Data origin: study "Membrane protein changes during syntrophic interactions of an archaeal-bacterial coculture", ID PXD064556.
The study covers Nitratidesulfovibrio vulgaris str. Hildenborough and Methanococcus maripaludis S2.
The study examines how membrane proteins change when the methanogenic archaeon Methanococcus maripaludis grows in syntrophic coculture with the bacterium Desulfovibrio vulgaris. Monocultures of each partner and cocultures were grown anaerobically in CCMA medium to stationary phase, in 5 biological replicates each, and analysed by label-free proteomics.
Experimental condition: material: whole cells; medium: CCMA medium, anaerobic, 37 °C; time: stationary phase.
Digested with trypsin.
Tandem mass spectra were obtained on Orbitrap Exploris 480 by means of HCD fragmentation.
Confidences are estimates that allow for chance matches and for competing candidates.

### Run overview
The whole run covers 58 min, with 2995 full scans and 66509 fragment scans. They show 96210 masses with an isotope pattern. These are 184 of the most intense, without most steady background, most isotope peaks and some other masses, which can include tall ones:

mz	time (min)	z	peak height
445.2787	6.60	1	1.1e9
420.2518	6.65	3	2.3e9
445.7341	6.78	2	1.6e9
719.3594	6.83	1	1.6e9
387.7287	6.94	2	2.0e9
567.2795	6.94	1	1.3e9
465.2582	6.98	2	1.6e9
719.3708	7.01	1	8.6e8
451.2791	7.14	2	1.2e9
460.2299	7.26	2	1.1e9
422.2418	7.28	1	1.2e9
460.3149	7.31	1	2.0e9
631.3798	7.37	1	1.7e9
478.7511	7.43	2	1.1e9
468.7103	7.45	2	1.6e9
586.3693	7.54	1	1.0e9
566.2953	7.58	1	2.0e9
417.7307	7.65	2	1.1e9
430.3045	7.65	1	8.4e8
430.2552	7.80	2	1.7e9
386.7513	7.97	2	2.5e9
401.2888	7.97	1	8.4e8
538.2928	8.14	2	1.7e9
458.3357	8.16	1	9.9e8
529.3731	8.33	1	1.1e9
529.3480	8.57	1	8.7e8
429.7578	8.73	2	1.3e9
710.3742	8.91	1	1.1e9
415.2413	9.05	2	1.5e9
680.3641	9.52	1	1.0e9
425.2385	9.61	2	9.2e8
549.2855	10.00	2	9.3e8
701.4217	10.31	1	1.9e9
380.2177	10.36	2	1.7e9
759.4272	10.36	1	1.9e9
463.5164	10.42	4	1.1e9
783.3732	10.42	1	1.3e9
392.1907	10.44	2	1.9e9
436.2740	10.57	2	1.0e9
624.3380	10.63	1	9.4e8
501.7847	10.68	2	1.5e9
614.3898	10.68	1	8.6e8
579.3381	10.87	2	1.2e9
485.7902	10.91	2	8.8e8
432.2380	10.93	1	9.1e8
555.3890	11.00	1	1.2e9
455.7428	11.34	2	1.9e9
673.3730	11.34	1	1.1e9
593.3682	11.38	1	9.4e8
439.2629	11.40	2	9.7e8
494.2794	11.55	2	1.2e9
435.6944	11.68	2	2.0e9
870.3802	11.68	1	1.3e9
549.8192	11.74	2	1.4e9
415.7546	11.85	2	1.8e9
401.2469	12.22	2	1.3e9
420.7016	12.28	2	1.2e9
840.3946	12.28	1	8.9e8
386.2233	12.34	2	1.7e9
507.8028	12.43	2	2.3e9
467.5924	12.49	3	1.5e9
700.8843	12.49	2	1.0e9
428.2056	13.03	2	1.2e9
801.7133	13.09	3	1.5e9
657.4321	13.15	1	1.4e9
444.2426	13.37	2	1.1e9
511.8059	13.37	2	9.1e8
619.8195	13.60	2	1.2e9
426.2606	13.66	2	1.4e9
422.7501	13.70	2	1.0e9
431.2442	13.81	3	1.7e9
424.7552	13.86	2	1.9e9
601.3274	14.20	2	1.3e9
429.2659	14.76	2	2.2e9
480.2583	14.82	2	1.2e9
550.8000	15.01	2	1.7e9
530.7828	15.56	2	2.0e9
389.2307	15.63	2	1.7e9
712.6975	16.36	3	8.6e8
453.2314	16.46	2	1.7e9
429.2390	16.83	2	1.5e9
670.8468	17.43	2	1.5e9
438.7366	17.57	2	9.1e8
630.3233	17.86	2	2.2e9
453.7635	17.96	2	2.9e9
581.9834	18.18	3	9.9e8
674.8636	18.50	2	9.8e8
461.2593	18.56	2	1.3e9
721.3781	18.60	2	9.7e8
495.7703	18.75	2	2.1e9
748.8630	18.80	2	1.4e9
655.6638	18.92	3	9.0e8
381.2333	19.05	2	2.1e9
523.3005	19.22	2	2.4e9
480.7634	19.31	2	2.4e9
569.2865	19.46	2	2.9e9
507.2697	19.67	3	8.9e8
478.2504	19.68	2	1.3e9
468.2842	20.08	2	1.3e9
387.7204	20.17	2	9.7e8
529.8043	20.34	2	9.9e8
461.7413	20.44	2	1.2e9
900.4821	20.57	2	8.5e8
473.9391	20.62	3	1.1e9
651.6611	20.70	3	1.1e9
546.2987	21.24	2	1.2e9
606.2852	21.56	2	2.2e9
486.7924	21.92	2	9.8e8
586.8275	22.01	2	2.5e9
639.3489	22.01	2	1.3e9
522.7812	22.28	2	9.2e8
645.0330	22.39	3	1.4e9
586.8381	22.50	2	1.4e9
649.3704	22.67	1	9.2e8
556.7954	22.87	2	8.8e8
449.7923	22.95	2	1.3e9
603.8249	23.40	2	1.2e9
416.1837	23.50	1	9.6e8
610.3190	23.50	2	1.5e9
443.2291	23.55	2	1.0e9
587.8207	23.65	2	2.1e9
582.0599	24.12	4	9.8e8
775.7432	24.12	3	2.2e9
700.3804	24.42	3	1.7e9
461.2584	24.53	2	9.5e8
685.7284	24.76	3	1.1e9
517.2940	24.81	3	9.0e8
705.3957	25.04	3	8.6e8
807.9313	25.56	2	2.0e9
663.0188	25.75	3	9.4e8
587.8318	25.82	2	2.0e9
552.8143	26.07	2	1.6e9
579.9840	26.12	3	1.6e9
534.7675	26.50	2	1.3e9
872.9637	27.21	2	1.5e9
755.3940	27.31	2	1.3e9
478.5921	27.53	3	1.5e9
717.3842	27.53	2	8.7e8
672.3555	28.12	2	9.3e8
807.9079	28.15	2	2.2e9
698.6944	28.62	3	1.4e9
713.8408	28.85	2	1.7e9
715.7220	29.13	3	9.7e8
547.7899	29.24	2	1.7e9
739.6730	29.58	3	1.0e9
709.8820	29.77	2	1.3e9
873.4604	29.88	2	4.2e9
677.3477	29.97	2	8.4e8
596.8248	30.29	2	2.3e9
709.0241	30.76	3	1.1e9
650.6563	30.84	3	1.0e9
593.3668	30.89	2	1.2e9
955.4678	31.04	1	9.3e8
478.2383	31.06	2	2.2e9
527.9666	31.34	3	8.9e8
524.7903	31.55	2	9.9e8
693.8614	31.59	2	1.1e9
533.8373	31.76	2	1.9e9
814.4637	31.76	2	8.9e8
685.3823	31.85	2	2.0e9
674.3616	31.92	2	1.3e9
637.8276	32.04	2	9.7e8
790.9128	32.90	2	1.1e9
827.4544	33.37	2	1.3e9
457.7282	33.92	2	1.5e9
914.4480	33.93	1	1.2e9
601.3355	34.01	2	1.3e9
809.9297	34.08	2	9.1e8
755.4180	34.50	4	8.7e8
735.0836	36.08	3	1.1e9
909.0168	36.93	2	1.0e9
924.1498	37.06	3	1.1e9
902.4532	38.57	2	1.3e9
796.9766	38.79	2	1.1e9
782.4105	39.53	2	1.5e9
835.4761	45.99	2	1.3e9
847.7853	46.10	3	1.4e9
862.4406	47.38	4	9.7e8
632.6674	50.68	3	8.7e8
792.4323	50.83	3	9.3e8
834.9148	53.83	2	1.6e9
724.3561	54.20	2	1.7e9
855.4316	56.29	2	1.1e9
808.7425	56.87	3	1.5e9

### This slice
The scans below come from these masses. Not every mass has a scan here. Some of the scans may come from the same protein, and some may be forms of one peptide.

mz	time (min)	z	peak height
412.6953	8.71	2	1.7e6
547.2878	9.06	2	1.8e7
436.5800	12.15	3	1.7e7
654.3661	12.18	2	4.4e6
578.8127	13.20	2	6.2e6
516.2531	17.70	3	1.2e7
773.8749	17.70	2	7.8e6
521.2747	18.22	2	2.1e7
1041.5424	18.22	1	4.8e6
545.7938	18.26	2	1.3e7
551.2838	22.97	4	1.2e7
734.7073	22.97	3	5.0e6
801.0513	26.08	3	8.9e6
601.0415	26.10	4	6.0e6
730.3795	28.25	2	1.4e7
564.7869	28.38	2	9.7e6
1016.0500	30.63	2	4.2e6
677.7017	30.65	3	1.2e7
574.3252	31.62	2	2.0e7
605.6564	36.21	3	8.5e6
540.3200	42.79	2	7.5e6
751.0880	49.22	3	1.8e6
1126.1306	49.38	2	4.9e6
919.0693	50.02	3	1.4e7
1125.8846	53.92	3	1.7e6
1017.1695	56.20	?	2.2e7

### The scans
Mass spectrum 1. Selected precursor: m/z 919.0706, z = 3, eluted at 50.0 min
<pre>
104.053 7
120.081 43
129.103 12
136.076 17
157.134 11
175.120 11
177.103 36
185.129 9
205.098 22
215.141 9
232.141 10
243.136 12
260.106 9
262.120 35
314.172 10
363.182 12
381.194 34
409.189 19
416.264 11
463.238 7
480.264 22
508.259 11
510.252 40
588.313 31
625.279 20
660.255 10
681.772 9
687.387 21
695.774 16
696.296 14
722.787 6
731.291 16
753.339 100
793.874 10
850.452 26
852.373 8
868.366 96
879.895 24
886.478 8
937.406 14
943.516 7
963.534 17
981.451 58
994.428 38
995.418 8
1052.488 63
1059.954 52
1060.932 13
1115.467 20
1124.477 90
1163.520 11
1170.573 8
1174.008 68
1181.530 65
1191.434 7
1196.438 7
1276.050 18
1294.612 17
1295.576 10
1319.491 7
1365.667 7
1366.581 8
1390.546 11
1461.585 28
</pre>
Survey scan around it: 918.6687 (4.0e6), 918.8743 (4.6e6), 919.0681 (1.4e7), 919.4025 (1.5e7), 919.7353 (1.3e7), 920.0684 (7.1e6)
Fragment assignments: nothing assigned
Top hit: unidentified

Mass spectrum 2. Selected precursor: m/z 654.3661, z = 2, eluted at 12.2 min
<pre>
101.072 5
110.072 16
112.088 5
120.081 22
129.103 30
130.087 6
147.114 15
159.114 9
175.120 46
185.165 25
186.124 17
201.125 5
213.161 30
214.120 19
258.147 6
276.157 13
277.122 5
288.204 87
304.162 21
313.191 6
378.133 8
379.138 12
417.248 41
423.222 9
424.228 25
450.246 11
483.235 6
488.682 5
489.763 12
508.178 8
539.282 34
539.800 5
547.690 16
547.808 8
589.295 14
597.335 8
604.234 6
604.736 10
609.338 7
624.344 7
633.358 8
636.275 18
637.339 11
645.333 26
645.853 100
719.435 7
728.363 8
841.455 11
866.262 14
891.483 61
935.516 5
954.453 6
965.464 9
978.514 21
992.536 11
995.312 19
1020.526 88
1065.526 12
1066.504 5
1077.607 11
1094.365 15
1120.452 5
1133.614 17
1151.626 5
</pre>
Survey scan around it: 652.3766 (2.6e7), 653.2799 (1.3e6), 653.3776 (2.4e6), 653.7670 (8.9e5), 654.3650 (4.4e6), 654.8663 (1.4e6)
Fragment assignments:
  175.120 y(1) +R
  288.204 y(2) +I
  417.248 y(3) +E
  589.295 y(5) +GD
  547.808 y(9)²⁺
  214.120 b(2) +NV
  313.191 b(3) +V
  450.246 b(4) +H
  719.435 b(6) +LR
  891.483 b(8) +GD
  1020.526 b(9) +E
  1133.614 b(10) +I
  728.363 y(6)-NH3
  841.455 y(7)-NH3
  978.514 y(8)-NH3
  489.763 y(8)-NH3²⁺
  186.124 a(2)
  992.536 a(9)
  645.853 precursor-NH3²⁺
  110.072 imm(H)
  112.088 imm(R-NH3)
Top hit: NVVHLRGDEIR (99%)

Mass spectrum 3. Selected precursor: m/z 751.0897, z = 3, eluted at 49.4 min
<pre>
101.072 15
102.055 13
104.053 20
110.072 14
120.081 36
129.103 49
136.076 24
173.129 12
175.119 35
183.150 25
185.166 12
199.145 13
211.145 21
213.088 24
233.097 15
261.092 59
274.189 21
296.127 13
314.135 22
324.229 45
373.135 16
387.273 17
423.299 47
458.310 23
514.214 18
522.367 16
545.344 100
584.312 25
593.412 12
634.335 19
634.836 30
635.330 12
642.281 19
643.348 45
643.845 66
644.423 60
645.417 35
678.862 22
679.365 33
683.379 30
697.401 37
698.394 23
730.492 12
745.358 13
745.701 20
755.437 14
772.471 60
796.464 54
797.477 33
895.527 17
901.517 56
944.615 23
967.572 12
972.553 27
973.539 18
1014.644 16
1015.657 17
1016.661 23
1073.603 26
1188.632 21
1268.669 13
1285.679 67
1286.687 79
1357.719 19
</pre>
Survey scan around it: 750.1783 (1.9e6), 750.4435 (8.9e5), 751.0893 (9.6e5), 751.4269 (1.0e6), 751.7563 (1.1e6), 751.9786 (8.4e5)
Fragment assignments:
  175.119 y(1) +R
  274.189 y(2) +V
  387.273 y(3) +I
  458.310 y(4) +A
  545.344 y(5) +S
  772.471 y(7) +QV
  901.517 y(8) +E
  972.553 y(9) +A
  1073.603 y(10) +T
  1188.632 y(11) +D
  1285.679 y(12) +P
  643.348 y(12)²⁺
  678.862 y(13)²⁺ +A
  261.092 b(2) +ME
  584.312 b(5) +LPI
  697.401 b(6) +L
  796.464 b(7) +V
  895.527 b(8) +V
  755.437 y(7)-NH3
  1268.669 y(12)-NH3
  634.335 y(12)-H2O²⁺
  634.836 y(12)-NH3²⁺
  233.097 a(2)
  183.150 internal LP-CO
  199.145 internal VV
  211.145 internal LP
  213.088 internal PD
  296.127 internal PDT-H2O
  314.135 internal PDT
  324.229 internal LPI
  423.299 internal PILV
  514.214 internal PDTAE
  522.367 internal PILVV
  101.072 imm(Q)
  102.055 imm(E)
  104.053 imm(M)
  643.845 y(12)²⁺ M+1
  679.365 y(13)²⁺ M+1
  1286.687 y(12) M+1
Top hit: MELPILVVAPDTAEQVSAIVR (99%)

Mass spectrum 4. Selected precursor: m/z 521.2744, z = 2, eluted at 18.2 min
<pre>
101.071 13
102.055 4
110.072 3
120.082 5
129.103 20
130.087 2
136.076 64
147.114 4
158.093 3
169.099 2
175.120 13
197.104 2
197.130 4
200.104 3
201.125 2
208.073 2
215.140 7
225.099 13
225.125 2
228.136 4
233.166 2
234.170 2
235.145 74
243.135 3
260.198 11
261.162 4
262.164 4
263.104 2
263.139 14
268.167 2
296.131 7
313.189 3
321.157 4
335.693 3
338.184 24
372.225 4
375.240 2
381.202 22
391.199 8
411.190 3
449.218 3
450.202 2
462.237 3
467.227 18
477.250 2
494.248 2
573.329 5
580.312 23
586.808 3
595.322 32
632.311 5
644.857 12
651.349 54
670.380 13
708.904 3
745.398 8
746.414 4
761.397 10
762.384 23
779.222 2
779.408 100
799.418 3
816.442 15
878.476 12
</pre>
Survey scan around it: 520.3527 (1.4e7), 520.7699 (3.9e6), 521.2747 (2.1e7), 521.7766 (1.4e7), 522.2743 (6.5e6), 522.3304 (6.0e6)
Fragment assignments:
  175.120 y(1) +R
  338.184 y(2) +Y
  467.227 y(3) +E
  580.312 y(4) +I
  651.349 y(5) +A
  779.408 y(6) +Q
  878.476 y(7) +V
  263.139 b(2) +YV
  391.199 b(3) +Q
  462.237 b(4) +A
  158.093 y(1)-NH3
  321.157 y(2)-NH3
  449.218 y(3)-H2O
  450.202 y(3)-NH3
  761.397 y(6)-H2O
  762.384 y(6)-NH3
  381.202 y(6)-H2O²⁺
  235.145 a(2)
  200.104 internal QA
  215.140 internal IE-CO
  225.125 internal IE-H2O
  228.136 internal VQ
  243.135 internal IE
  313.189 internal QAI
  101.071 imm(Q)
  102.055 imm(E)
  136.076 imm(Y)
Top hit: YVQAIEYR (99%)

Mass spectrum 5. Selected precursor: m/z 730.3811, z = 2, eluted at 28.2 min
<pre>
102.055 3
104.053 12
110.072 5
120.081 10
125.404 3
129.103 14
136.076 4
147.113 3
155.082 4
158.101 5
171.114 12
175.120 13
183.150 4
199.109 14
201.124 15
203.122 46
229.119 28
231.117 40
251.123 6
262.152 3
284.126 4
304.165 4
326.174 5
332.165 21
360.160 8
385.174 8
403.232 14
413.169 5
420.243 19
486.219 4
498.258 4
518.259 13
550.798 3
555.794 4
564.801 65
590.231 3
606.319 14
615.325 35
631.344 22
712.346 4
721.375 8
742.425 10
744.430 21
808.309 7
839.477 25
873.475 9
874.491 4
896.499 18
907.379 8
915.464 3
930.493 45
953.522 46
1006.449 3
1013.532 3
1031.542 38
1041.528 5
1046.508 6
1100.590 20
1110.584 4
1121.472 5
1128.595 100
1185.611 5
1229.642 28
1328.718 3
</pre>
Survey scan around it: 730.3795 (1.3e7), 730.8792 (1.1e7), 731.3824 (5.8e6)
Fragment assignments:
  175.120 y(1) +R
  304.165 y(2) +E
  403.232 y(3) +V
  518.259 y(4) +D
  631.344 y(5) +I
  744.430 y(6) +I
  873.475 y(7) +E
  930.493 y(8) +G
  1031.542 y(9) +T
  1128.595 y(10) +P
  564.801 y(10)²⁺
  1229.642 y(11) +T
  615.325 y(11)²⁺
  1328.718 y(12) +V
  231.117 b(2) +MV
  332.165 b(3) +T
  1013.532 y(9)-H2O
  1110.584 y(10)-H2O
  555.794 y(10)-H2O²⁺
  606.319 y(11)-H2O²⁺
  203.122 a(2)
  721.375 precursor-H2O²⁺
  171.114 internal TP-CO
  199.109 internal TP
  201.124 internal VT
  229.119 internal ID
  385.174 internal PTGE
  498.258 internal PTGEI
  102.055 imm(E)
  104.053 imm(M)
Top hit: MVTPTGEIIDVER (99%)

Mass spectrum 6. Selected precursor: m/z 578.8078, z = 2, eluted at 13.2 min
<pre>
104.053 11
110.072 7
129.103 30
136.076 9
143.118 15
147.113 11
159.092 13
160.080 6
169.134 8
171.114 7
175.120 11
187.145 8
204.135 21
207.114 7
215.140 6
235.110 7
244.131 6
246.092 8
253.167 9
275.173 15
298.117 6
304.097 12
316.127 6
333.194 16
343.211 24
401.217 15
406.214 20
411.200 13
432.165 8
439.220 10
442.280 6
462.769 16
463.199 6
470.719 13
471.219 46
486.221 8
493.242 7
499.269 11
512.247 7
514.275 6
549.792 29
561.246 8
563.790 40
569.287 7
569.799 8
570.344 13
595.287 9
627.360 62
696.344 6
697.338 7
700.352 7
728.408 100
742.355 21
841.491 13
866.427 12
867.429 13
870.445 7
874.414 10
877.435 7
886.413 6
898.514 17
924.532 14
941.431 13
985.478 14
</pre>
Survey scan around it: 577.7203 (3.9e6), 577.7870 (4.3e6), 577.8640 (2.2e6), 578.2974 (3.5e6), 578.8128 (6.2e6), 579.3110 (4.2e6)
Fragment assignments:
  175.120 y(1) +R
  343.211 y(3) +PA
  442.280 y(4) +V
  627.360 y(7) +GGA
  728.408 y(8) +T
  841.491 y(9) +L
  898.514 y(10) +G
  316.127 b(5)
  298.117 b(5)-H2O
  411.200 b(6)-H2O
  512.247 b(7)-H2O
  569.799 precursor-H2O²⁺
Top hit: GGGSGLTGGAVPAR (99%)
Apparently also in the isolation window: AVDKFEYQR, 2+, precursor 578.30. Ions: b(2) 171.114, y(4) 595.287, y(5) 742.355, y(6) 870.445, y(7) 985.478

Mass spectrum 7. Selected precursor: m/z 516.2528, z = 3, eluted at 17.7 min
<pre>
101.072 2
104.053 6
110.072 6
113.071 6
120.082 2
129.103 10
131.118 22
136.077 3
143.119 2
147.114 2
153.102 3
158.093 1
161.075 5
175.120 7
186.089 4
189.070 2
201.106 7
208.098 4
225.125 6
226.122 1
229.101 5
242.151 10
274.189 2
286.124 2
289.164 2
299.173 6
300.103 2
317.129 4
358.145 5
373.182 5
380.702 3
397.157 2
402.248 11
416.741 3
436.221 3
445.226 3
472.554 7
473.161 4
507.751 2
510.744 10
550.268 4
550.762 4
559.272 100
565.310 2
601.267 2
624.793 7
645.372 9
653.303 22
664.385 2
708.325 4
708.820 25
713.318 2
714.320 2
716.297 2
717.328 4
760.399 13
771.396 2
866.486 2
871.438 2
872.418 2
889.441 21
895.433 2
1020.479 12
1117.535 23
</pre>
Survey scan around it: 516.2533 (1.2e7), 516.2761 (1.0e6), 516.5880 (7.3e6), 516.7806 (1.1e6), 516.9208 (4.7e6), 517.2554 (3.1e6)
Fragment assignments:
  175.120 y(1) +R
  289.164 y(2) +N
  402.248 y(3) +I
  645.372 y(5) +KD
  760.399 y(6) +D
  380.702 y(6)²⁺
  889.441 y(7) +E
  445.226 y(7)²⁺
  1020.479 y(8) +M
  510.744 y(8)²⁺
  1117.535 y(9) +P
  559.272 y(9)²⁺
  624.793 y(10)²⁺ +M
  653.303 y(11)²⁺ +G
  717.328 y(12)²⁺ +Q
  242.151 b(2) +LQ
  299.173 b(3) +G
  158.093 y(1)-NH3
  871.438 y(7)-H2O
  872.418 y(7)-NH3
  436.221 y(7)-H2O²⁺
  550.268 y(9)-H2O²⁺
  550.762 y(9)-NH3²⁺
  708.325 y(12)-H2O²⁺
  708.820 y(12)-NH3²⁺
  225.125 b(2)-NH3
  161.075 internal GM-CO
  186.089 internal QG
  189.070 internal GM
  201.106 internal MP-CO
  229.101 internal MP
  286.124 internal GMP
  317.129 internal QGM
  358.145 internal PME
  601.267 internal PMEDK
  716.297 internal PMEDKD
  101.072 imm(Q)
  104.053 imm(M)
Top hit: LQGMPMEDKDINR (99%)

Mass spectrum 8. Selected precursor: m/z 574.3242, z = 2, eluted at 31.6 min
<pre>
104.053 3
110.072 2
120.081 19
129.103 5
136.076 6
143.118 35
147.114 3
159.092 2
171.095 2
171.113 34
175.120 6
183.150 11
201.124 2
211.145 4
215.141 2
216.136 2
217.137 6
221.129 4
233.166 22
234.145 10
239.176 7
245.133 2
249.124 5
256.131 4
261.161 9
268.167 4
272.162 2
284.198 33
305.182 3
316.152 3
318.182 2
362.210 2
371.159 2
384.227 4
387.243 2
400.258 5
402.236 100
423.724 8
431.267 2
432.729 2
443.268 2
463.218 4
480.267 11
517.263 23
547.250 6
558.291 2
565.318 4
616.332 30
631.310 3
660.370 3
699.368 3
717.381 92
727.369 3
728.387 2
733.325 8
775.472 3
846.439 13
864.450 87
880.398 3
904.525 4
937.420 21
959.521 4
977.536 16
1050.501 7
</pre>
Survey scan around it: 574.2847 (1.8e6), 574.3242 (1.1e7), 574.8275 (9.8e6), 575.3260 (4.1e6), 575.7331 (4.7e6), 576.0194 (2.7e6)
Fragment assignments:
  147.114 y(1) +K
  234.145 y(2) +S
  305.182 y(3) +A
  402.236 y(4) +P
  517.263 y(5) +D
  616.332 y(6) +V
  717.381 y(7) +T
  864.450 y(8) +F
  432.729 y(8)²⁺
  977.536 y(9) +L
  171.113 b(2) +GL
  284.198 b(3) +L
  431.267 b(4) +F
  129.103 y(1)-H2O
  216.136 y(2)-H2O
  384.227 y(4)-H2O
  699.368 y(7)-H2O
  846.439 y(8)-H2O
  423.724 y(8)-H2O²⁺
  959.521 y(9)-H2O
  480.267 y(9)-H2O²⁺
  143.118 a(2)
  565.318 precursor-H2O²⁺
  201.124 internal TV
  221.129 internal FT-CO
  233.166 internal LF-CO
  249.124 internal FT
  256.131 internal PAS
  261.161 internal LF
  316.152 internal TVD
  362.210 internal LFT
  371.159 internal DPAS
  463.218 internal FTVD
  120.081 imm(F)
Top hit: GLLFTVDPASK (99%)

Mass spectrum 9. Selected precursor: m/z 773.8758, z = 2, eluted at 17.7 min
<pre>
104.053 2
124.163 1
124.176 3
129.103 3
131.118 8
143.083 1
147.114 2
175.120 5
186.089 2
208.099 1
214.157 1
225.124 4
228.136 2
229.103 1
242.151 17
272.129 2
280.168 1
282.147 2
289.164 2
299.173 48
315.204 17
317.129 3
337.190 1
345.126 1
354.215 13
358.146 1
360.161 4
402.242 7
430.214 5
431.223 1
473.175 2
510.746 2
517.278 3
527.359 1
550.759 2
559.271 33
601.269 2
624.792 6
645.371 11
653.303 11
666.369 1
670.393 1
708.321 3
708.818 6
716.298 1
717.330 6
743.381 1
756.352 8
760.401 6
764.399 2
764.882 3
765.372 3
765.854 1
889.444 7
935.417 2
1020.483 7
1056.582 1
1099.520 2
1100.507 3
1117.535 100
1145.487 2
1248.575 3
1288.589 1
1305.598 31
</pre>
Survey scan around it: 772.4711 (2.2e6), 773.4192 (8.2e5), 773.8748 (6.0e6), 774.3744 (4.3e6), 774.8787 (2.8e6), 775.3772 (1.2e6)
Same neutral mass as scan 7, in a different charge state and at about the same time. The peaks in common include scan 7's y(7), y(8), y(8)²⁺, y(9), y(9)²⁺, y(10)²⁺, y(11)²⁺ and y(12)²⁺.
Fragment assignments:
  175.120 y(1) +R
  289.164 y(2) +N
  517.278 y(4) +DI
  645.371 y(5) +K
  760.401 y(6) +D
  889.444 y(7) +E
  1020.483 y(8) +M
  510.746 y(8)²⁺
  1117.535 y(9) +P
  559.271 y(9)²⁺
  1248.575 y(10) +M
  624.792 y(10)²⁺
  1305.598 y(11) +G
  653.303 y(11)²⁺
  717.330 y(12)²⁺ +Q
  242.151 b(2) +LQ
  299.173 b(3) +G
  430.214 b(4) +M
  1099.520 y(9)-H2O
  1100.507 y(9)-NH3
  550.759 y(9)-NH3²⁺
  708.321 y(12)-H2O²⁺
  708.818 y(12)-NH3²⁺
  225.124 b(2)-NH3
  282.147 b(3)-NH3
  214.157 a(2)
  186.089 internal QG
  228.136 internal IN
  229.103 internal MP
  317.129 internal QGM
  358.146 internal PME
  473.175 internal PMED
  601.269 internal PMEDK
  716.298 internal PMEDKD
  104.053 imm(M)
Top hit: LQGMPMEDKDINR (99%)

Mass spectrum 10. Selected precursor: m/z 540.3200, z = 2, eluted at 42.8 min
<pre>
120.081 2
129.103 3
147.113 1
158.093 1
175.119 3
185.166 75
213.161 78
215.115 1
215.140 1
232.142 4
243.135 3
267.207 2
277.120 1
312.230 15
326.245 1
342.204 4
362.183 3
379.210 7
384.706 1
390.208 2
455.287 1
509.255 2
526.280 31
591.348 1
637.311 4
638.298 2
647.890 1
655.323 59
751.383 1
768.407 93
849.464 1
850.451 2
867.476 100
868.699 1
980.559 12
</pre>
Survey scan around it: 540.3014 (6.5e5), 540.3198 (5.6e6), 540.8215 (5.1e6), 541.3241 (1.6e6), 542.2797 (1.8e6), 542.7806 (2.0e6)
Fragment assignments:
  175.119 y(1) +R
  232.142 y(2) +G
  379.210 y(3) +F
  526.280 y(4) +F
  655.323 y(5) +E
  768.407 y(6) +L
  384.706 y(6)²⁺
  867.476 y(7) +V
  980.559 y(8) +L
  213.161 b(2) +VL
  312.230 b(3) +V
  158.093 y(1)-NH3
  215.115 y(2)-NH3
  362.183 y(3)-NH3
  509.255 y(4)-NH3
  637.311 y(5)-H2O
  638.298 y(5)-NH3
  751.383 y(6)-NH3
  849.464 y(7)-H2O
  850.451 y(7)-NH3
  185.166 a(2)
  215.140 internal LE-CO
  243.135 internal LE
  277.120 internal EF
  326.245 internal LVL
  342.204 internal VLE
  455.287 internal LVLE
  120.081 imm(F)
Top hit: VLVLEFFGR (99%)

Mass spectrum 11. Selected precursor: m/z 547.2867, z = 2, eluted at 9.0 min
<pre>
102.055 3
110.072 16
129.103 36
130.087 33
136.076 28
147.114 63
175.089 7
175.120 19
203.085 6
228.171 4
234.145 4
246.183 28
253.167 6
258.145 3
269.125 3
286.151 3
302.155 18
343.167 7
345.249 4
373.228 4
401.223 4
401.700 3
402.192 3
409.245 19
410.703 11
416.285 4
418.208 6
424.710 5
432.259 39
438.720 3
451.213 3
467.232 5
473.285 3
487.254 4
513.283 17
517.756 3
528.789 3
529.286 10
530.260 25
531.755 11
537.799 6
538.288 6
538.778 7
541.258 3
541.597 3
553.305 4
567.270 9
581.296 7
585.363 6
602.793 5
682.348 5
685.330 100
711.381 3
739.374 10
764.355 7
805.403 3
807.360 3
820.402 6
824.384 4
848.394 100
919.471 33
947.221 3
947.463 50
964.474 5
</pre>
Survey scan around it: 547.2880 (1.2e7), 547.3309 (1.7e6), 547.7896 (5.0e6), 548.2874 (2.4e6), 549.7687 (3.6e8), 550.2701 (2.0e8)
Fragment assignments:
  147.114 y(1) +K
  246.183 y(2) +V
  409.245 y(3) +Y
  581.296 y(5) +GD
  824.384 y(7) +QD
  513.283 b(4)
  685.330 b(6) +GD
  343.167 b(6)²⁺
  848.394 b(7) +Y
  947.463 b(8) +V
  129.103 y(1)-H2O
  130.087 y(1)-NH3
  228.171 y(2)-H2O
  807.360 y(7)-NH3
  253.167 b(2)-NH3
  820.402 a(7)
  919.471 a(8)
  538.288 precursor-H2O²⁺
  538.778 precursor-NH3²⁺
  136.076 imm(Y)
Top hit: IRQDGDYVK (99%)

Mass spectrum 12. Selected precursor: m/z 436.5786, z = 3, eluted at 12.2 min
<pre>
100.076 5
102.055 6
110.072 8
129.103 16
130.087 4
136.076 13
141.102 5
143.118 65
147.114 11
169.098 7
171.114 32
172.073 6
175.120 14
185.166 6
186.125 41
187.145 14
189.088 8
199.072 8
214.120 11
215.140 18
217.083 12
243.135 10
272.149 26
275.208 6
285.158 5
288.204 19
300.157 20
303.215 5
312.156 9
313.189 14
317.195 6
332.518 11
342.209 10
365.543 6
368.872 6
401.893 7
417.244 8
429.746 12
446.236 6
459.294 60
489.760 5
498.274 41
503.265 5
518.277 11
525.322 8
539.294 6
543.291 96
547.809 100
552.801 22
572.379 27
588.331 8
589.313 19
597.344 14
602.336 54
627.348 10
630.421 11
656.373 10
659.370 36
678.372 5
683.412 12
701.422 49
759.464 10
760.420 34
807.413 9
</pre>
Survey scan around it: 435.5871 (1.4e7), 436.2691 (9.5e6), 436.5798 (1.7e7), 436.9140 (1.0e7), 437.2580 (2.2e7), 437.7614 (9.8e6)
Same neutral mass as scan 2, in a different charge state and at about the same time. The peaks in common include scan 2's b(2), b(3), y(1), y(2), y(3) and y(9)²⁺.
Fragment assignments:
  175.120 y(1) +R
  288.204 y(2) +I
  417.244 y(3) +E
  429.746 y(7)²⁺
  498.274 y(8)²⁺ +H
  332.518 y(8)³⁺
  547.809 y(9)²⁺ +V
  365.543 y(9)³⁺
  597.344 y(10)²⁺ +V
  214.120 b(2) +NV
  313.189 b(3) +V
  489.760 y(8)-NH3²⁺
  539.294 y(9)-NH3²⁺
  701.422 b(6)-H2O
  186.125 a(2)
  102.055 imm(E)
  110.072 imm(H)
Top hit: NVVHLRGDEIR (99%)
Apparently also in the isolation window: DTLPEAAR, 2+, precursor 436.73. Ions: b(2) 217.083, y(3) 317.195, y(4) 446.236, y(5) 543.291, y(6) 656.373

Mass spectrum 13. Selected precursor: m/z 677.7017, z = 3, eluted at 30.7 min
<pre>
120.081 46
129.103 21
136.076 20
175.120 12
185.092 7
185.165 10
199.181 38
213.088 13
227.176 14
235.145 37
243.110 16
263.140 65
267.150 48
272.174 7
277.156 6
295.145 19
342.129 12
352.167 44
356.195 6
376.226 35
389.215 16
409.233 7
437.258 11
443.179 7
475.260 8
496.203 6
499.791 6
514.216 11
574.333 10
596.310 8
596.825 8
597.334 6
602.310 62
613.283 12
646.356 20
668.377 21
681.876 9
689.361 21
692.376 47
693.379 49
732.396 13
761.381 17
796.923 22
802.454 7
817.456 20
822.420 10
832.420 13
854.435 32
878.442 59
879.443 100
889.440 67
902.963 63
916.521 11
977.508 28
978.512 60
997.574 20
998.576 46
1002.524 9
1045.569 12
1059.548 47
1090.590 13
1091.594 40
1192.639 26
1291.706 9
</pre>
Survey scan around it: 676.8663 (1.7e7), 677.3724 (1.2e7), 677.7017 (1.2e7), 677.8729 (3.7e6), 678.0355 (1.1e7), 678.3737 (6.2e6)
Fragment assignments:
  175.120 y(1) +R
  475.260 y(5)
  574.333 y(6) +V
  689.361 y(7) +D
  817.456 y(8) +K
  409.233 y(8)²⁺
  916.521 y(9) +V
  1045.569 y(10) +E
  1192.639 y(11) +F
  596.825 y(11)²⁺
  1291.706 y(12) +V
  646.356 y(12)²⁺
  681.876 y(13)²⁺ +A
  732.396 y(14)²⁺ +T
  796.923 y(15)²⁺ +E
  854.435 y(16)²⁺ +D
  902.963 y(17)²⁺ +P
  602.310 y(17)³⁺
  227.176 b(2) +IL
  199.181 a(2)
  342.129 internal PDE
  443.179 internal PDET
  514.216 internal PDETA
  613.283 internal PDETAV
  120.081 imm(F)
Top hit: ILPDETAVFEVKDVSGGVR (99%)
Apparently also in the isolation window: FFGLGADGTVGANK, 2+, precursor 677.35. Ions: b(2) 295.145, b(3) 352.167, y(4) 389.215, y(8) 761.381, y(9) 832.420, y(10) 889.440, y(11) 1002.524, y(12) 1059.548

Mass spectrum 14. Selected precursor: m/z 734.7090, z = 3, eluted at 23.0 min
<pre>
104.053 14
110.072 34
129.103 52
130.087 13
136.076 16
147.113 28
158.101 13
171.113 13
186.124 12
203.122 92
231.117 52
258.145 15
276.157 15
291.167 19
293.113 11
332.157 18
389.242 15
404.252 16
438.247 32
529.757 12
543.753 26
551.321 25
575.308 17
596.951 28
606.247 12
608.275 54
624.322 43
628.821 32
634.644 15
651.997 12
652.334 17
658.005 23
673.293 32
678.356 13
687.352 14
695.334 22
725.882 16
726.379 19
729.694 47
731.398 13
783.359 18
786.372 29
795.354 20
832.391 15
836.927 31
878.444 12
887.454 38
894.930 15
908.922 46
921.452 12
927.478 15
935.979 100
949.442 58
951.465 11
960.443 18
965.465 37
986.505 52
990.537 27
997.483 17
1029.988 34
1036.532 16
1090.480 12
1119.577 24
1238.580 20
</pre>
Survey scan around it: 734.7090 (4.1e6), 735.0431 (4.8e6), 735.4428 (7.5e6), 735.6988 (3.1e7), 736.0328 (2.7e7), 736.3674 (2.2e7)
Compared with scan 5, the neutral mass is about 742.36 Da heavier. The peaks in common include that scan's b(2). Moved by the same mass, divided by the ion's charge: scan 5's y(10)²⁺ to 935.979 (y(17)²⁺ here), y(11)²⁺ to 986.505 (y(18)²⁺ here).
Fragment assignments:
  147.113 y(1) +K
  438.247 y(4) +PGH
  575.308 y(5) +H
  687.352 y(12)²⁺
  836.927 y(15)²⁺ +GEI
  887.454 y(16)²⁺ +T
  935.979 y(17)²⁺ +P
  624.322 y(17)³⁺
  986.505 y(18)²⁺ +T
  658.005 y(18)³⁺
  231.117 b(2) +MV
  129.103 y(1)-H2O
  130.087 y(1)-NH3
  878.444 y(16)-H2O²⁺
  951.465 b(18)-NH3²⁺
  203.122 a(2)
  104.053 imm(M)
  110.072 imm(H)
Top hit: MVTPTGEIIDVERADHPGHK (90%)
Apparently also in the isolation window: TREGNDLYHEMKDAGVLEK, 3+, precursor 735.70. Ions: y(2) 276.157, y(3) 389.242, b(6) 673.293, y(7) 731.398, b(8) 949.442, y(9) 990.537, y(10) 1119.577

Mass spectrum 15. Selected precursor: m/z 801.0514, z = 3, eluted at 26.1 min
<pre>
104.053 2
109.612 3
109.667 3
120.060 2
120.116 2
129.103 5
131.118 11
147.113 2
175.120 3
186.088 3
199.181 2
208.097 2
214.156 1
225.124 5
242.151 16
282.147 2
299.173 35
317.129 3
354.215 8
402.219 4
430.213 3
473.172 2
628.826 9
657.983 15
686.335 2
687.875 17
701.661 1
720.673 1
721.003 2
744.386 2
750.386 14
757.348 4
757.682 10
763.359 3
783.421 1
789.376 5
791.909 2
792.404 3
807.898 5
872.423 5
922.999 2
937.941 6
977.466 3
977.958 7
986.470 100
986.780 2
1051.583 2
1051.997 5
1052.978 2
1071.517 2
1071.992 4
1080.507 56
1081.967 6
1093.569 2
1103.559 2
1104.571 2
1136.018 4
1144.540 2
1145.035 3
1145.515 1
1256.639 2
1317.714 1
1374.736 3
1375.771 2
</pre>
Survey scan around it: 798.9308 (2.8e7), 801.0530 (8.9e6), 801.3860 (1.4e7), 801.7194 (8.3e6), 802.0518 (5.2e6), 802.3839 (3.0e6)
Against scan 9, the neutral mass is about 854.40 Da heavier. Shared peaks include that scan's b(2), b(3), b(4) and y(1). Moved by the same mass, divided by the ion's charge: that scan's y(8)²⁺ to 937.941 (y(15)²⁺ here), y(9)²⁺ to 986.470 (y(16)²⁺ here), y(10)²⁺ to 1051.997 (y(17)²⁺ here), y(11)²⁺ to 1080.507 (y(18)²⁺ here), y(12)²⁺ to 1144.540 (y(19)²⁺ here).
Fragment assignments:
  175.120 y(1) +R
  1256.639 y(10)
  628.826 y(10)²⁺
  686.335 y(11)²⁺ +D
  750.386 y(12)²⁺ +K
  807.898 y(13)²⁺ +D
  872.423 y(14)²⁺ +E
  937.941 y(15)²⁺ +M
  986.470 y(16)²⁺ +P
  1051.997 y(17)²⁺ +M
  701.661 y(17)³⁺
  1080.507 y(18)²⁺ +G
  720.673 y(18)³⁺
  1144.540 y(19)²⁺ +Q
  763.359 y(19)³⁺
  242.151 b(2) +LQ
  299.173 b(3) +G
  430.213 b(4) +M
  1145.515 b(10)
  977.466 y(16)-H2O²⁺
  977.958 y(16)-NH3²⁺
  1071.992 y(18)-NH3²⁺
  1136.018 y(19)-NH3²⁺
  225.124 b(2)-NH3
  282.147 b(3)-NH3
  214.156 a(2)
  402.219 a(4)
  186.088 internal QG
  317.129 internal QGM
  473.172 internal PMED
  104.053 imm(M)
  721.003 y(18)³⁺ M+1
  1145.035 y(19)²⁺ M+1
Top hit: LQGMPMEDKDINREFTYASR (99%)

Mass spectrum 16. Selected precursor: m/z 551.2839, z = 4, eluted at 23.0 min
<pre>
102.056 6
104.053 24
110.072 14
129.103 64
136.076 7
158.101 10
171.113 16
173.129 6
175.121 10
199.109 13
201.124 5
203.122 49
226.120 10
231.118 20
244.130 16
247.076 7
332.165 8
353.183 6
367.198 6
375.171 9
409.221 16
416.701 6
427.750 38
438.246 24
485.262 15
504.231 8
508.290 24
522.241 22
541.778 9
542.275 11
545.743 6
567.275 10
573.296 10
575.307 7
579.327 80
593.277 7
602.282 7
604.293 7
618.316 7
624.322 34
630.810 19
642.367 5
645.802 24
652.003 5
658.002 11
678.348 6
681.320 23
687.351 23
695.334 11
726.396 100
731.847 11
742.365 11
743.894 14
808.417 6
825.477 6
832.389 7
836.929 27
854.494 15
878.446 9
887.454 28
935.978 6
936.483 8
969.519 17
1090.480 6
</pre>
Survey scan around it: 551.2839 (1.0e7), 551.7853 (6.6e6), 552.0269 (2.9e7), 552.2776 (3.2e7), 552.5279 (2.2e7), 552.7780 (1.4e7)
Same neutral mass as scan 14, at another charge and at about the same time. Shared peaks include that scan's y(4), y(5), y(12)²⁺, y(15)²⁺, y(16)²⁺, y(17)²⁺, y(17)³⁺ and y(18)³⁺.
Fragment assignments:
  438.246 y(4)
  575.307 y(5) +H
  573.296 y(10)²⁺
  630.810 y(11)²⁺ +D
  687.351 y(12)²⁺ +I
  743.894 y(13)²⁺ +I
  808.417 y(14)²⁺ +E
  836.929 y(15)²⁺ +G
  887.454 y(16)²⁺ +T
  935.978 y(17)²⁺ +P
  624.322 y(17)³⁺
  658.002 y(18)³⁺ +T
  231.118 b(2) +MV
  332.165 b(3) +T
  129.103 y(1)-H2O
  678.348 y(12)-H2O²⁺
  878.446 y(16)-H2O²⁺
  203.122 a(2)
  102.056 imm(E)
  104.053 imm(M)
  110.072 imm(H)
  936.483 y(17)²⁺ M+1
Top hit: MVTPTGEIIDVERADHPGHK (99%)
Apparently also in the isolation window: KRDLETTASIEEHQFMNR, 4+, precursor 552.03. Ions: y(1) 175.121, y(4) 567.275, y(5) 695.334, y(6) 832.389, y(8) 1090.480

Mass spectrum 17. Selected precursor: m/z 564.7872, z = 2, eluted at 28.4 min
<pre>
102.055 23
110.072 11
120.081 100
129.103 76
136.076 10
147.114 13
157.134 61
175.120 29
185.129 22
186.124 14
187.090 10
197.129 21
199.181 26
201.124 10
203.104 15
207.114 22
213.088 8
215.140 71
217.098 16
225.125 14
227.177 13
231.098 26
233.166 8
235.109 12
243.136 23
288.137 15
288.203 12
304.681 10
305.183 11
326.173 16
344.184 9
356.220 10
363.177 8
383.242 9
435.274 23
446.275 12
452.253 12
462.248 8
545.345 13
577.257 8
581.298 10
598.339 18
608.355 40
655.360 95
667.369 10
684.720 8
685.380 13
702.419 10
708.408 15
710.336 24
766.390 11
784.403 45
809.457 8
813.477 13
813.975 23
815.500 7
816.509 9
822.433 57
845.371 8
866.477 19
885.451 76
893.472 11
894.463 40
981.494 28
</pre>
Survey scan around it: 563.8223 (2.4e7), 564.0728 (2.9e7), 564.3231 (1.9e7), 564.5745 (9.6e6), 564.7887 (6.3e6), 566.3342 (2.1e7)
Fragment assignments:
  147.114 y(1) +K
  305.183 y(3) +GT
  452.253 y(4) +F
  581.298 y(5) +E
  710.336 y(6) +E
  894.463 y(8) +AL
  981.494 y(9) +S
  235.109 b(2) +FS
  129.103 y(1)-H2O
  217.098 b(2)-H2O
  288.137 b(3)-H2O
  207.114 a(2)
  102.055 imm(E)
  120.081 imm(F)
Top hit: FSALEEFGTK (99%)
Apparently also in the isolation window: GGFGTYVASIR, 2+, precursor 564.30. Ions: y(1) 175.120, y(2) 288.203, y(4) 446.275, y(5) 545.345, y(6) 708.408, y(7) 809.457, y(8) 866.477

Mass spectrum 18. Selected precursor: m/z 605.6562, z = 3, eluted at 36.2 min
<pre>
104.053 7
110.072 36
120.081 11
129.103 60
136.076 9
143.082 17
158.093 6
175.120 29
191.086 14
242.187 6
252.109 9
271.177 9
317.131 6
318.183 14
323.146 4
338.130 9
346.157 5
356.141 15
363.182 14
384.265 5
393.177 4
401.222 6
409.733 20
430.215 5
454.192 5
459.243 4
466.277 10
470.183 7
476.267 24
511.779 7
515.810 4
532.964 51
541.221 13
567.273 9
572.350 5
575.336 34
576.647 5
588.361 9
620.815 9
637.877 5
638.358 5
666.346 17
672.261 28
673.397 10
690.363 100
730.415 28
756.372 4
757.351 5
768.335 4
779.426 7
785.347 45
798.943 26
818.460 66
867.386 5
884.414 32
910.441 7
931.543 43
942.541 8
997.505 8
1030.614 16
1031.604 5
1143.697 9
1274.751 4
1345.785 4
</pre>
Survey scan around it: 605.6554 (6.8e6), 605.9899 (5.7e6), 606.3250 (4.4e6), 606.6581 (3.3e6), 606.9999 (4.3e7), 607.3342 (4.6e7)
Fragment assignments:
  175.120 y(1) +R
  363.182 y(3) +GM
  476.267 y(4) +I
  575.336 y(5) +V
  690.363 y(6) +D
  818.460 y(7) +K
  409.733 y(7)²⁺
  931.543 y(8) +I
  466.277 y(8)²⁺
  1030.614 y(9) +V
  515.810 y(9)²⁺
  1143.697 y(10) +L
  572.350 y(10)²⁺
  637.877 y(11)²⁺ +M
  1345.785 y(12) +A
  673.397 y(12)²⁺
  730.415 y(13)²⁺ +N
  798.943 y(14)²⁺ +H
  532.964 y(14)³⁺
  576.647 y(15)³⁺ +M
  356.141 b(3) +SMH
  470.183 b(4) +N
  541.221 b(5) +A
  672.261 b(6) +M
  785.347 b(7) +L
  393.177 b(7)²⁺
  884.414 b(8) +V
  997.505 b(9) +I
  620.815 b(11)²⁺ +KD
  158.093 y(1)-NH3
  346.157 y(3)-NH3
  459.243 y(4)-NH3
  401.222 y(7)-NH3²⁺
  338.130 b(3)-H2O
  867.386 b(8)-NH3
  191.086 a(2)
  757.351 a(7)
  242.187 internal IK
  252.109 internal HN
  317.131 internal NAM
  323.146 internal HNA
  430.215 internal NAML
  454.192 internal MHNA
  104.053 imm(M)
  110.072 imm(H)
Top hit: SMHNAMLVIKDVIGMR (99%)

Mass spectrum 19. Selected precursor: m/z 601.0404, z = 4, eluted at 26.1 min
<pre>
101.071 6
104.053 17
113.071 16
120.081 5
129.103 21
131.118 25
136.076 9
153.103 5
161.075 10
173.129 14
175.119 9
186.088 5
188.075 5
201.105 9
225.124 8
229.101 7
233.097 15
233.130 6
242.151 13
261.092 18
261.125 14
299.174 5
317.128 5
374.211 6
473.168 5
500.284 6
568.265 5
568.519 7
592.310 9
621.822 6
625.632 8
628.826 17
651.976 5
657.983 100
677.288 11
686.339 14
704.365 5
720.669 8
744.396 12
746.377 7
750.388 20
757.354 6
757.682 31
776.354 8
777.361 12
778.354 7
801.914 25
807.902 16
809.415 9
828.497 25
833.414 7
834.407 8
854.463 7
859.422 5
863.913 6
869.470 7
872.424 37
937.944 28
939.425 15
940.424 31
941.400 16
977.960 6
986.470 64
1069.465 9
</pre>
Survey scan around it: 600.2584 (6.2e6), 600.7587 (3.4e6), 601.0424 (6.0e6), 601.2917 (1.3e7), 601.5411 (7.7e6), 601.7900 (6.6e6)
Same neutral mass as scan 15, at another charge and at about the same time. The peaks in common include scan 15's y(10)²⁺, y(11)²⁺, y(12)²⁺, y(13)²⁺, y(14)²⁺, y(15)²⁺, y(16)²⁺ and y(18)³⁺.
Fragment assignments:
  175.119 y(1) +R
  628.826 y(10)²⁺
  686.339 y(11)²⁺ +D
  750.388 y(12)²⁺ +K
  807.902 y(13)²⁺ +D
  872.424 y(14)²⁺ +E
  937.944 y(15)²⁺ +M
  625.632 y(15)³⁺
  986.470 y(16)²⁺ +P
  657.983 y(16)³⁺
  720.669 y(18)³⁺ +GM
  242.151 b(2) +LQ
  299.174 b(3) +G
  863.913 y(14)-NH3²⁺
  977.960 y(16)-NH3²⁺
  225.124 b(2)-NH3
  186.088 internal QG
  201.105 internal MP-CO
  229.101 internal MP
  233.097 internal ME-CO
  261.092 internal ME
  317.128 internal QGM
  101.071 imm(Q)
  104.053 imm(M)
  120.081 imm(F)
  136.076 imm(Y)
Top hit: LQGMPMEDKDINREFTYASR (99%)

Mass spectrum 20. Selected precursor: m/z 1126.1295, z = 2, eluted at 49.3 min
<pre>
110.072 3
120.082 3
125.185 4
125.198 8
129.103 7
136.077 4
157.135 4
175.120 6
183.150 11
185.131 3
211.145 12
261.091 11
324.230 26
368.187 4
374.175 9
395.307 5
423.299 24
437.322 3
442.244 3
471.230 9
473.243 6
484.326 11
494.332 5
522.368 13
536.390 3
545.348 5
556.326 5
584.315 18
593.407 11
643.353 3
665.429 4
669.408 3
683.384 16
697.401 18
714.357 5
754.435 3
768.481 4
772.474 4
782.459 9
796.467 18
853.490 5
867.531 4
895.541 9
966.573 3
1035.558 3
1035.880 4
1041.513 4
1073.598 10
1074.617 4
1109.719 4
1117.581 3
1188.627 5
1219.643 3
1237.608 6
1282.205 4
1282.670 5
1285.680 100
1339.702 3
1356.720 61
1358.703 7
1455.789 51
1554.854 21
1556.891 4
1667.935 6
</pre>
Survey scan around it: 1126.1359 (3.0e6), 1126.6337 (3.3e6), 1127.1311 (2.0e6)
Same neutral mass as scan 3, at another charge and at about the same time. Recurring here: scan 3's b(8), y(1), y(5), y(7), y(10), y(11), y(12) and y(12)²⁺.
Fragment assignments:
  175.120 y(1) +R
  545.348 y(5)
  772.474 y(7) +QV
  1073.598 y(10) +TAE
  1188.627 y(11) +D
  1285.680 y(12) +P
  643.353 y(12)²⁺
  1356.720 y(13) +A
  1455.789 y(14) +V
  1554.854 y(15) +V
  1667.935 y(16) +L
  261.091 b(2) +ME
  374.175 b(3) +L
  471.230 b(4) +P
  584.315 b(5) +I
  697.401 b(6) +L
  796.467 b(7) +V
  895.541 b(8) +V
  966.573 b(9) +A
  1339.702 y(13)-NH3
  669.408 a(6)
  157.135 internal AI-CO
  183.150 internal LP-CO
  185.131 internal AI
  211.145 internal LP
  324.230 internal LPI
  423.299 internal PILV
  522.368 internal PILVV
  593.407 internal PILVVA
Top hit: MELPILVVAPDTAEQVSAIVR (99%)

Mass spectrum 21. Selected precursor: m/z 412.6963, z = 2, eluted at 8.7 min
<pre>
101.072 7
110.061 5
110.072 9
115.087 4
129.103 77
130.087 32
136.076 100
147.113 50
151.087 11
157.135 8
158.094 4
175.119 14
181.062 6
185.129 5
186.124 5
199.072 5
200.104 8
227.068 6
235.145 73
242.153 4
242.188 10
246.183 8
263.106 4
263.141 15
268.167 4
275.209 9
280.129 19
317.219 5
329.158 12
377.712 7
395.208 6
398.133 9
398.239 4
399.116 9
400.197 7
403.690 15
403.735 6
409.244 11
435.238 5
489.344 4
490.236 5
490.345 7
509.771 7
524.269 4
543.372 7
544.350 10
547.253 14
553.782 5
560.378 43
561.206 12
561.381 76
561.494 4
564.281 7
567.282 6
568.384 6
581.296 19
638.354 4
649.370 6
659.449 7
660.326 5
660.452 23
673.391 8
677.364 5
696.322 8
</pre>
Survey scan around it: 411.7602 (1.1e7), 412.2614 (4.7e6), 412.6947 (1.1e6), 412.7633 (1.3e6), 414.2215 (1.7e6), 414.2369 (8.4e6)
Compared with scan 11, the neutral mass is about 269.18 Da lighter. The peaks in common include scan 11's y(1), y(2), y(3) and y(5).
Fragment assignments:
  147.113 y(1) +K
  246.183 y(2) +V
  409.244 y(3) +Y
  524.269 y(4) +D
  581.296 y(5) +G
  696.322 y(6) +D
  129.103 y(1)-H2O
  130.087 y(1)-NH3
  227.068 b(2)-NH3
  398.133 b(4)-H2O
  399.116 b(4)-NH3
  101.072 a(1)
  403.690 precursor-H2O²⁺
  136.076 imm(Y)
Top hit: QDGDYVK (99%)

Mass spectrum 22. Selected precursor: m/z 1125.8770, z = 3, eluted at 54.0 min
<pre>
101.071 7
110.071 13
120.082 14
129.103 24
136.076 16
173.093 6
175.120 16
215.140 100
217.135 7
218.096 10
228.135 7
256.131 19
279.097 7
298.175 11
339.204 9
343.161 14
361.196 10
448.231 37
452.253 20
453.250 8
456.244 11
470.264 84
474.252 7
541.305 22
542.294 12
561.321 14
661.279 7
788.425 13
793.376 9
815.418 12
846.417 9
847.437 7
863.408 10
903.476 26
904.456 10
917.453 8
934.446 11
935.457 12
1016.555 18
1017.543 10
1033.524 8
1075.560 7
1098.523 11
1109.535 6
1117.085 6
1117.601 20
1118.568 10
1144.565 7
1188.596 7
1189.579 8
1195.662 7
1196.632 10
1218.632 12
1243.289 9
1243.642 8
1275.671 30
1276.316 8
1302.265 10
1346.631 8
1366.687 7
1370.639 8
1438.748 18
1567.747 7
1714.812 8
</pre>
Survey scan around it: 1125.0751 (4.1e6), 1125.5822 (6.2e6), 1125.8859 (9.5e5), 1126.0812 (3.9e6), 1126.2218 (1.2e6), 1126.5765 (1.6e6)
Fragment assignments:
  175.120 y(1) +R
  361.196 y(2) +W
  448.231 y(3) +S
  561.321 y(4) +L
  903.476 y(7) +DNL
  1016.555 y(8) +L
  1117.601 y(9) +T
  1218.632 y(10) +T
  1275.671 y(11) +G
  1438.748 y(12) +Y
  1567.747 y(13) +E
  1714.812 y(14) +F
  173.093 b(2) +TA
  474.252 b(5) +STI
  815.418 b(9)
  1346.631 b(15)
  343.161 b(4)-H2O
  456.244 b(5)-H2O
  228.135 internal IGG
  120.082 imm(F)
  136.076 imm(Y)
Top hit: TASTIGGNISENSGGPFAFEYGTTLDNLLSWR (99%)

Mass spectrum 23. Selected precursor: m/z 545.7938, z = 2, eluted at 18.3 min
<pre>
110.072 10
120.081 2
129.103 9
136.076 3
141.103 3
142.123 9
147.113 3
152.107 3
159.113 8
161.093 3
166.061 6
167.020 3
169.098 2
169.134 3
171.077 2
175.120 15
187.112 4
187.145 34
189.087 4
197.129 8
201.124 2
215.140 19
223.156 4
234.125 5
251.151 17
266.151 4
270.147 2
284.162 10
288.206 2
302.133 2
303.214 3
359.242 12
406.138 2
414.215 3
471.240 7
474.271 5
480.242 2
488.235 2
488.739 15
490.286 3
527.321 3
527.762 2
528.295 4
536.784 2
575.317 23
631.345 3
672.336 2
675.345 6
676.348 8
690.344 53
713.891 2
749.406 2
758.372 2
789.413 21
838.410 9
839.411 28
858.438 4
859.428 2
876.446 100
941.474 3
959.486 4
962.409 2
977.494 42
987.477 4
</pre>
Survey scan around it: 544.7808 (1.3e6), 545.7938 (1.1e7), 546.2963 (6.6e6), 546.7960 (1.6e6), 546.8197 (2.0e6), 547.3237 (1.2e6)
Fragment assignments:
  175.120 y(1) +R
  288.206 y(2) +L
  359.242 y(3) +A
  474.271 y(4) +D
  575.317 y(5) +T
  690.344 y(6) +D
  789.413 y(7) +V
  876.446 y(8) +S
  977.494 y(9) +T
  215.140 b(2) +IT
  672.336 y(6)-H2O
  858.438 y(8)-H2O
  959.486 y(9)-H2O
  480.242 y(9)-H2O²⁺
  197.129 b(2)-H2O
  284.162 b(3)-H2O
  187.145 a(2)
  536.784 precursor-H2O²⁺
  161.093 internal TS-CO
  171.077 internal TS-H2O
  189.087 internal TS
Top hit: ITSVDTDALR (99%)

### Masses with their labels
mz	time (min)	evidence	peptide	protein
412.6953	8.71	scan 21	QDGDYVK	Oxidoreductase, FAD/iron-sulfur cluster-binding domain protein (Q726N5)
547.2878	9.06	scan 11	IRQDGDYVK	Oxidoreductase, FAD/iron-sulfur cluster-binding domain protein (Q726N5)
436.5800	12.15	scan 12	NVVHLRGDEIR	Oxidoreductase, FAD/iron-sulfur cluster-binding domain protein (Q726N5)
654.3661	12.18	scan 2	NVVHLRGDEIR	Oxidoreductase, FAD/iron-sulfur cluster-binding domain protein (Q726N5)
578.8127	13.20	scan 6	GGGSGLTGGAVPAR	Oxidoreductase, FAD/iron-sulfur cluster-binding domain protein (Q726N5)
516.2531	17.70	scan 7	LQGMPMEDKDINR	Oxidoreductase, FAD/iron-sulfur cluster-binding domain protein (Q726N5)
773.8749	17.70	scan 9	LQGMPMEDKDINR	Oxidoreductase, FAD/iron-sulfur cluster-binding domain protein (Q726N5)
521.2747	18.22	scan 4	YVQAIEYR	Oxidoreductase, FAD/iron-sulfur cluster-binding domain protein (Q726N5)
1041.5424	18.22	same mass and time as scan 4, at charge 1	YVQAIEYR	Oxidoreductase, FAD/iron-sulfur cluster-binding domain protein (Q726N5)
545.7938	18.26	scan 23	ITSVDTDALR	Oxidoreductase, FAD/iron-sulfur cluster-binding domain protein (Q726N5)
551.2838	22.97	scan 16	MVTPTGEIIDVERADHPGHK	Oxidoreductase, FAD/iron-sulfur cluster-binding domain protein (Q726N5)
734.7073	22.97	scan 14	MVTPTGEIIDVERADHPGHK	Oxidoreductase, FAD/iron-sulfur cluster-binding domain protein (Q726N5)
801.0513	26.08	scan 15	LQGMPMEDKDINREFTYASR	Oxidoreductase, FAD/iron-sulfur cluster-binding domain protein (Q726N5)
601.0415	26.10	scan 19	LQGMPMEDKDINREFTYASR	Oxidoreductase, FAD/iron-sulfur cluster-binding domain protein (Q726N5)
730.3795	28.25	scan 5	MVTPTGEIIDVER	Oxidoreductase, FAD/iron-sulfur cluster-binding domain protein (Q726N5)
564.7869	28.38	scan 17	FSALEEFGTK	Oxidoreductase, FAD/iron-sulfur cluster-binding domain protein (Q726N5)
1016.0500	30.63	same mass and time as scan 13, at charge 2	ILPDETAVFEVKDVSGGVR	Oxidoreductase, FAD/iron-sulfur cluster-binding domain protein (Q726N5)
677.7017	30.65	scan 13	ILPDETAVFEVKDVSGGVR	Oxidoreductase, FAD/iron-sulfur cluster-binding domain protein (Q726N5)
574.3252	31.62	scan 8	GLLFTVDPASK	Oxidoreductase, FAD/iron-sulfur cluster-binding domain protein (Q726N5)
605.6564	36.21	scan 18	SMHNAMLVIKDVIGMR	Oxidoreductase, FAD/iron-sulfur cluster-binding domain protein (Q726N5)
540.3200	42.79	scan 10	VLVLEFFGR	Oxidoreductase, FAD/iron-sulfur cluster-binding domain protein (Q726N5)
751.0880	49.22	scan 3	MELPILVVAPDTAEQVSAIVR	Oxidoreductase, FAD/iron-sulfur cluster-binding domain protein (Q726N5)
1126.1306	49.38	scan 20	MELPILVVAPDTAEQVSAIVR	Oxidoreductase, FAD/iron-sulfur cluster-binding domain protein (Q726N5)
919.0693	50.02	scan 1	not assigned	-
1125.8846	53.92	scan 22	TASTIGGNISENSGGPFAFEYGTTLDNLLSWR	Oxidoreductase, FAD/iron-sulfur cluster-binding domain protein (Q726N5)
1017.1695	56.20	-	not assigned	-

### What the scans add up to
- Scans 2, 3, 4, 5, 6, 7, 8, 9, 10, 11, 12, 13, 14, 15, 16, 17, 18, 19, 20, 21, 22 and 23: 17 peptides of Oxidoreductase, FAD/iron-sulfur cluster-binding domain protein (DVU_3071, Q726N5, Nitratidesulfovibrio vulgaris). These scans cover residues 135-155, 168-181, 195-204, 224-316, 360-384, 387-413 and 529-548 of its 1187 residues.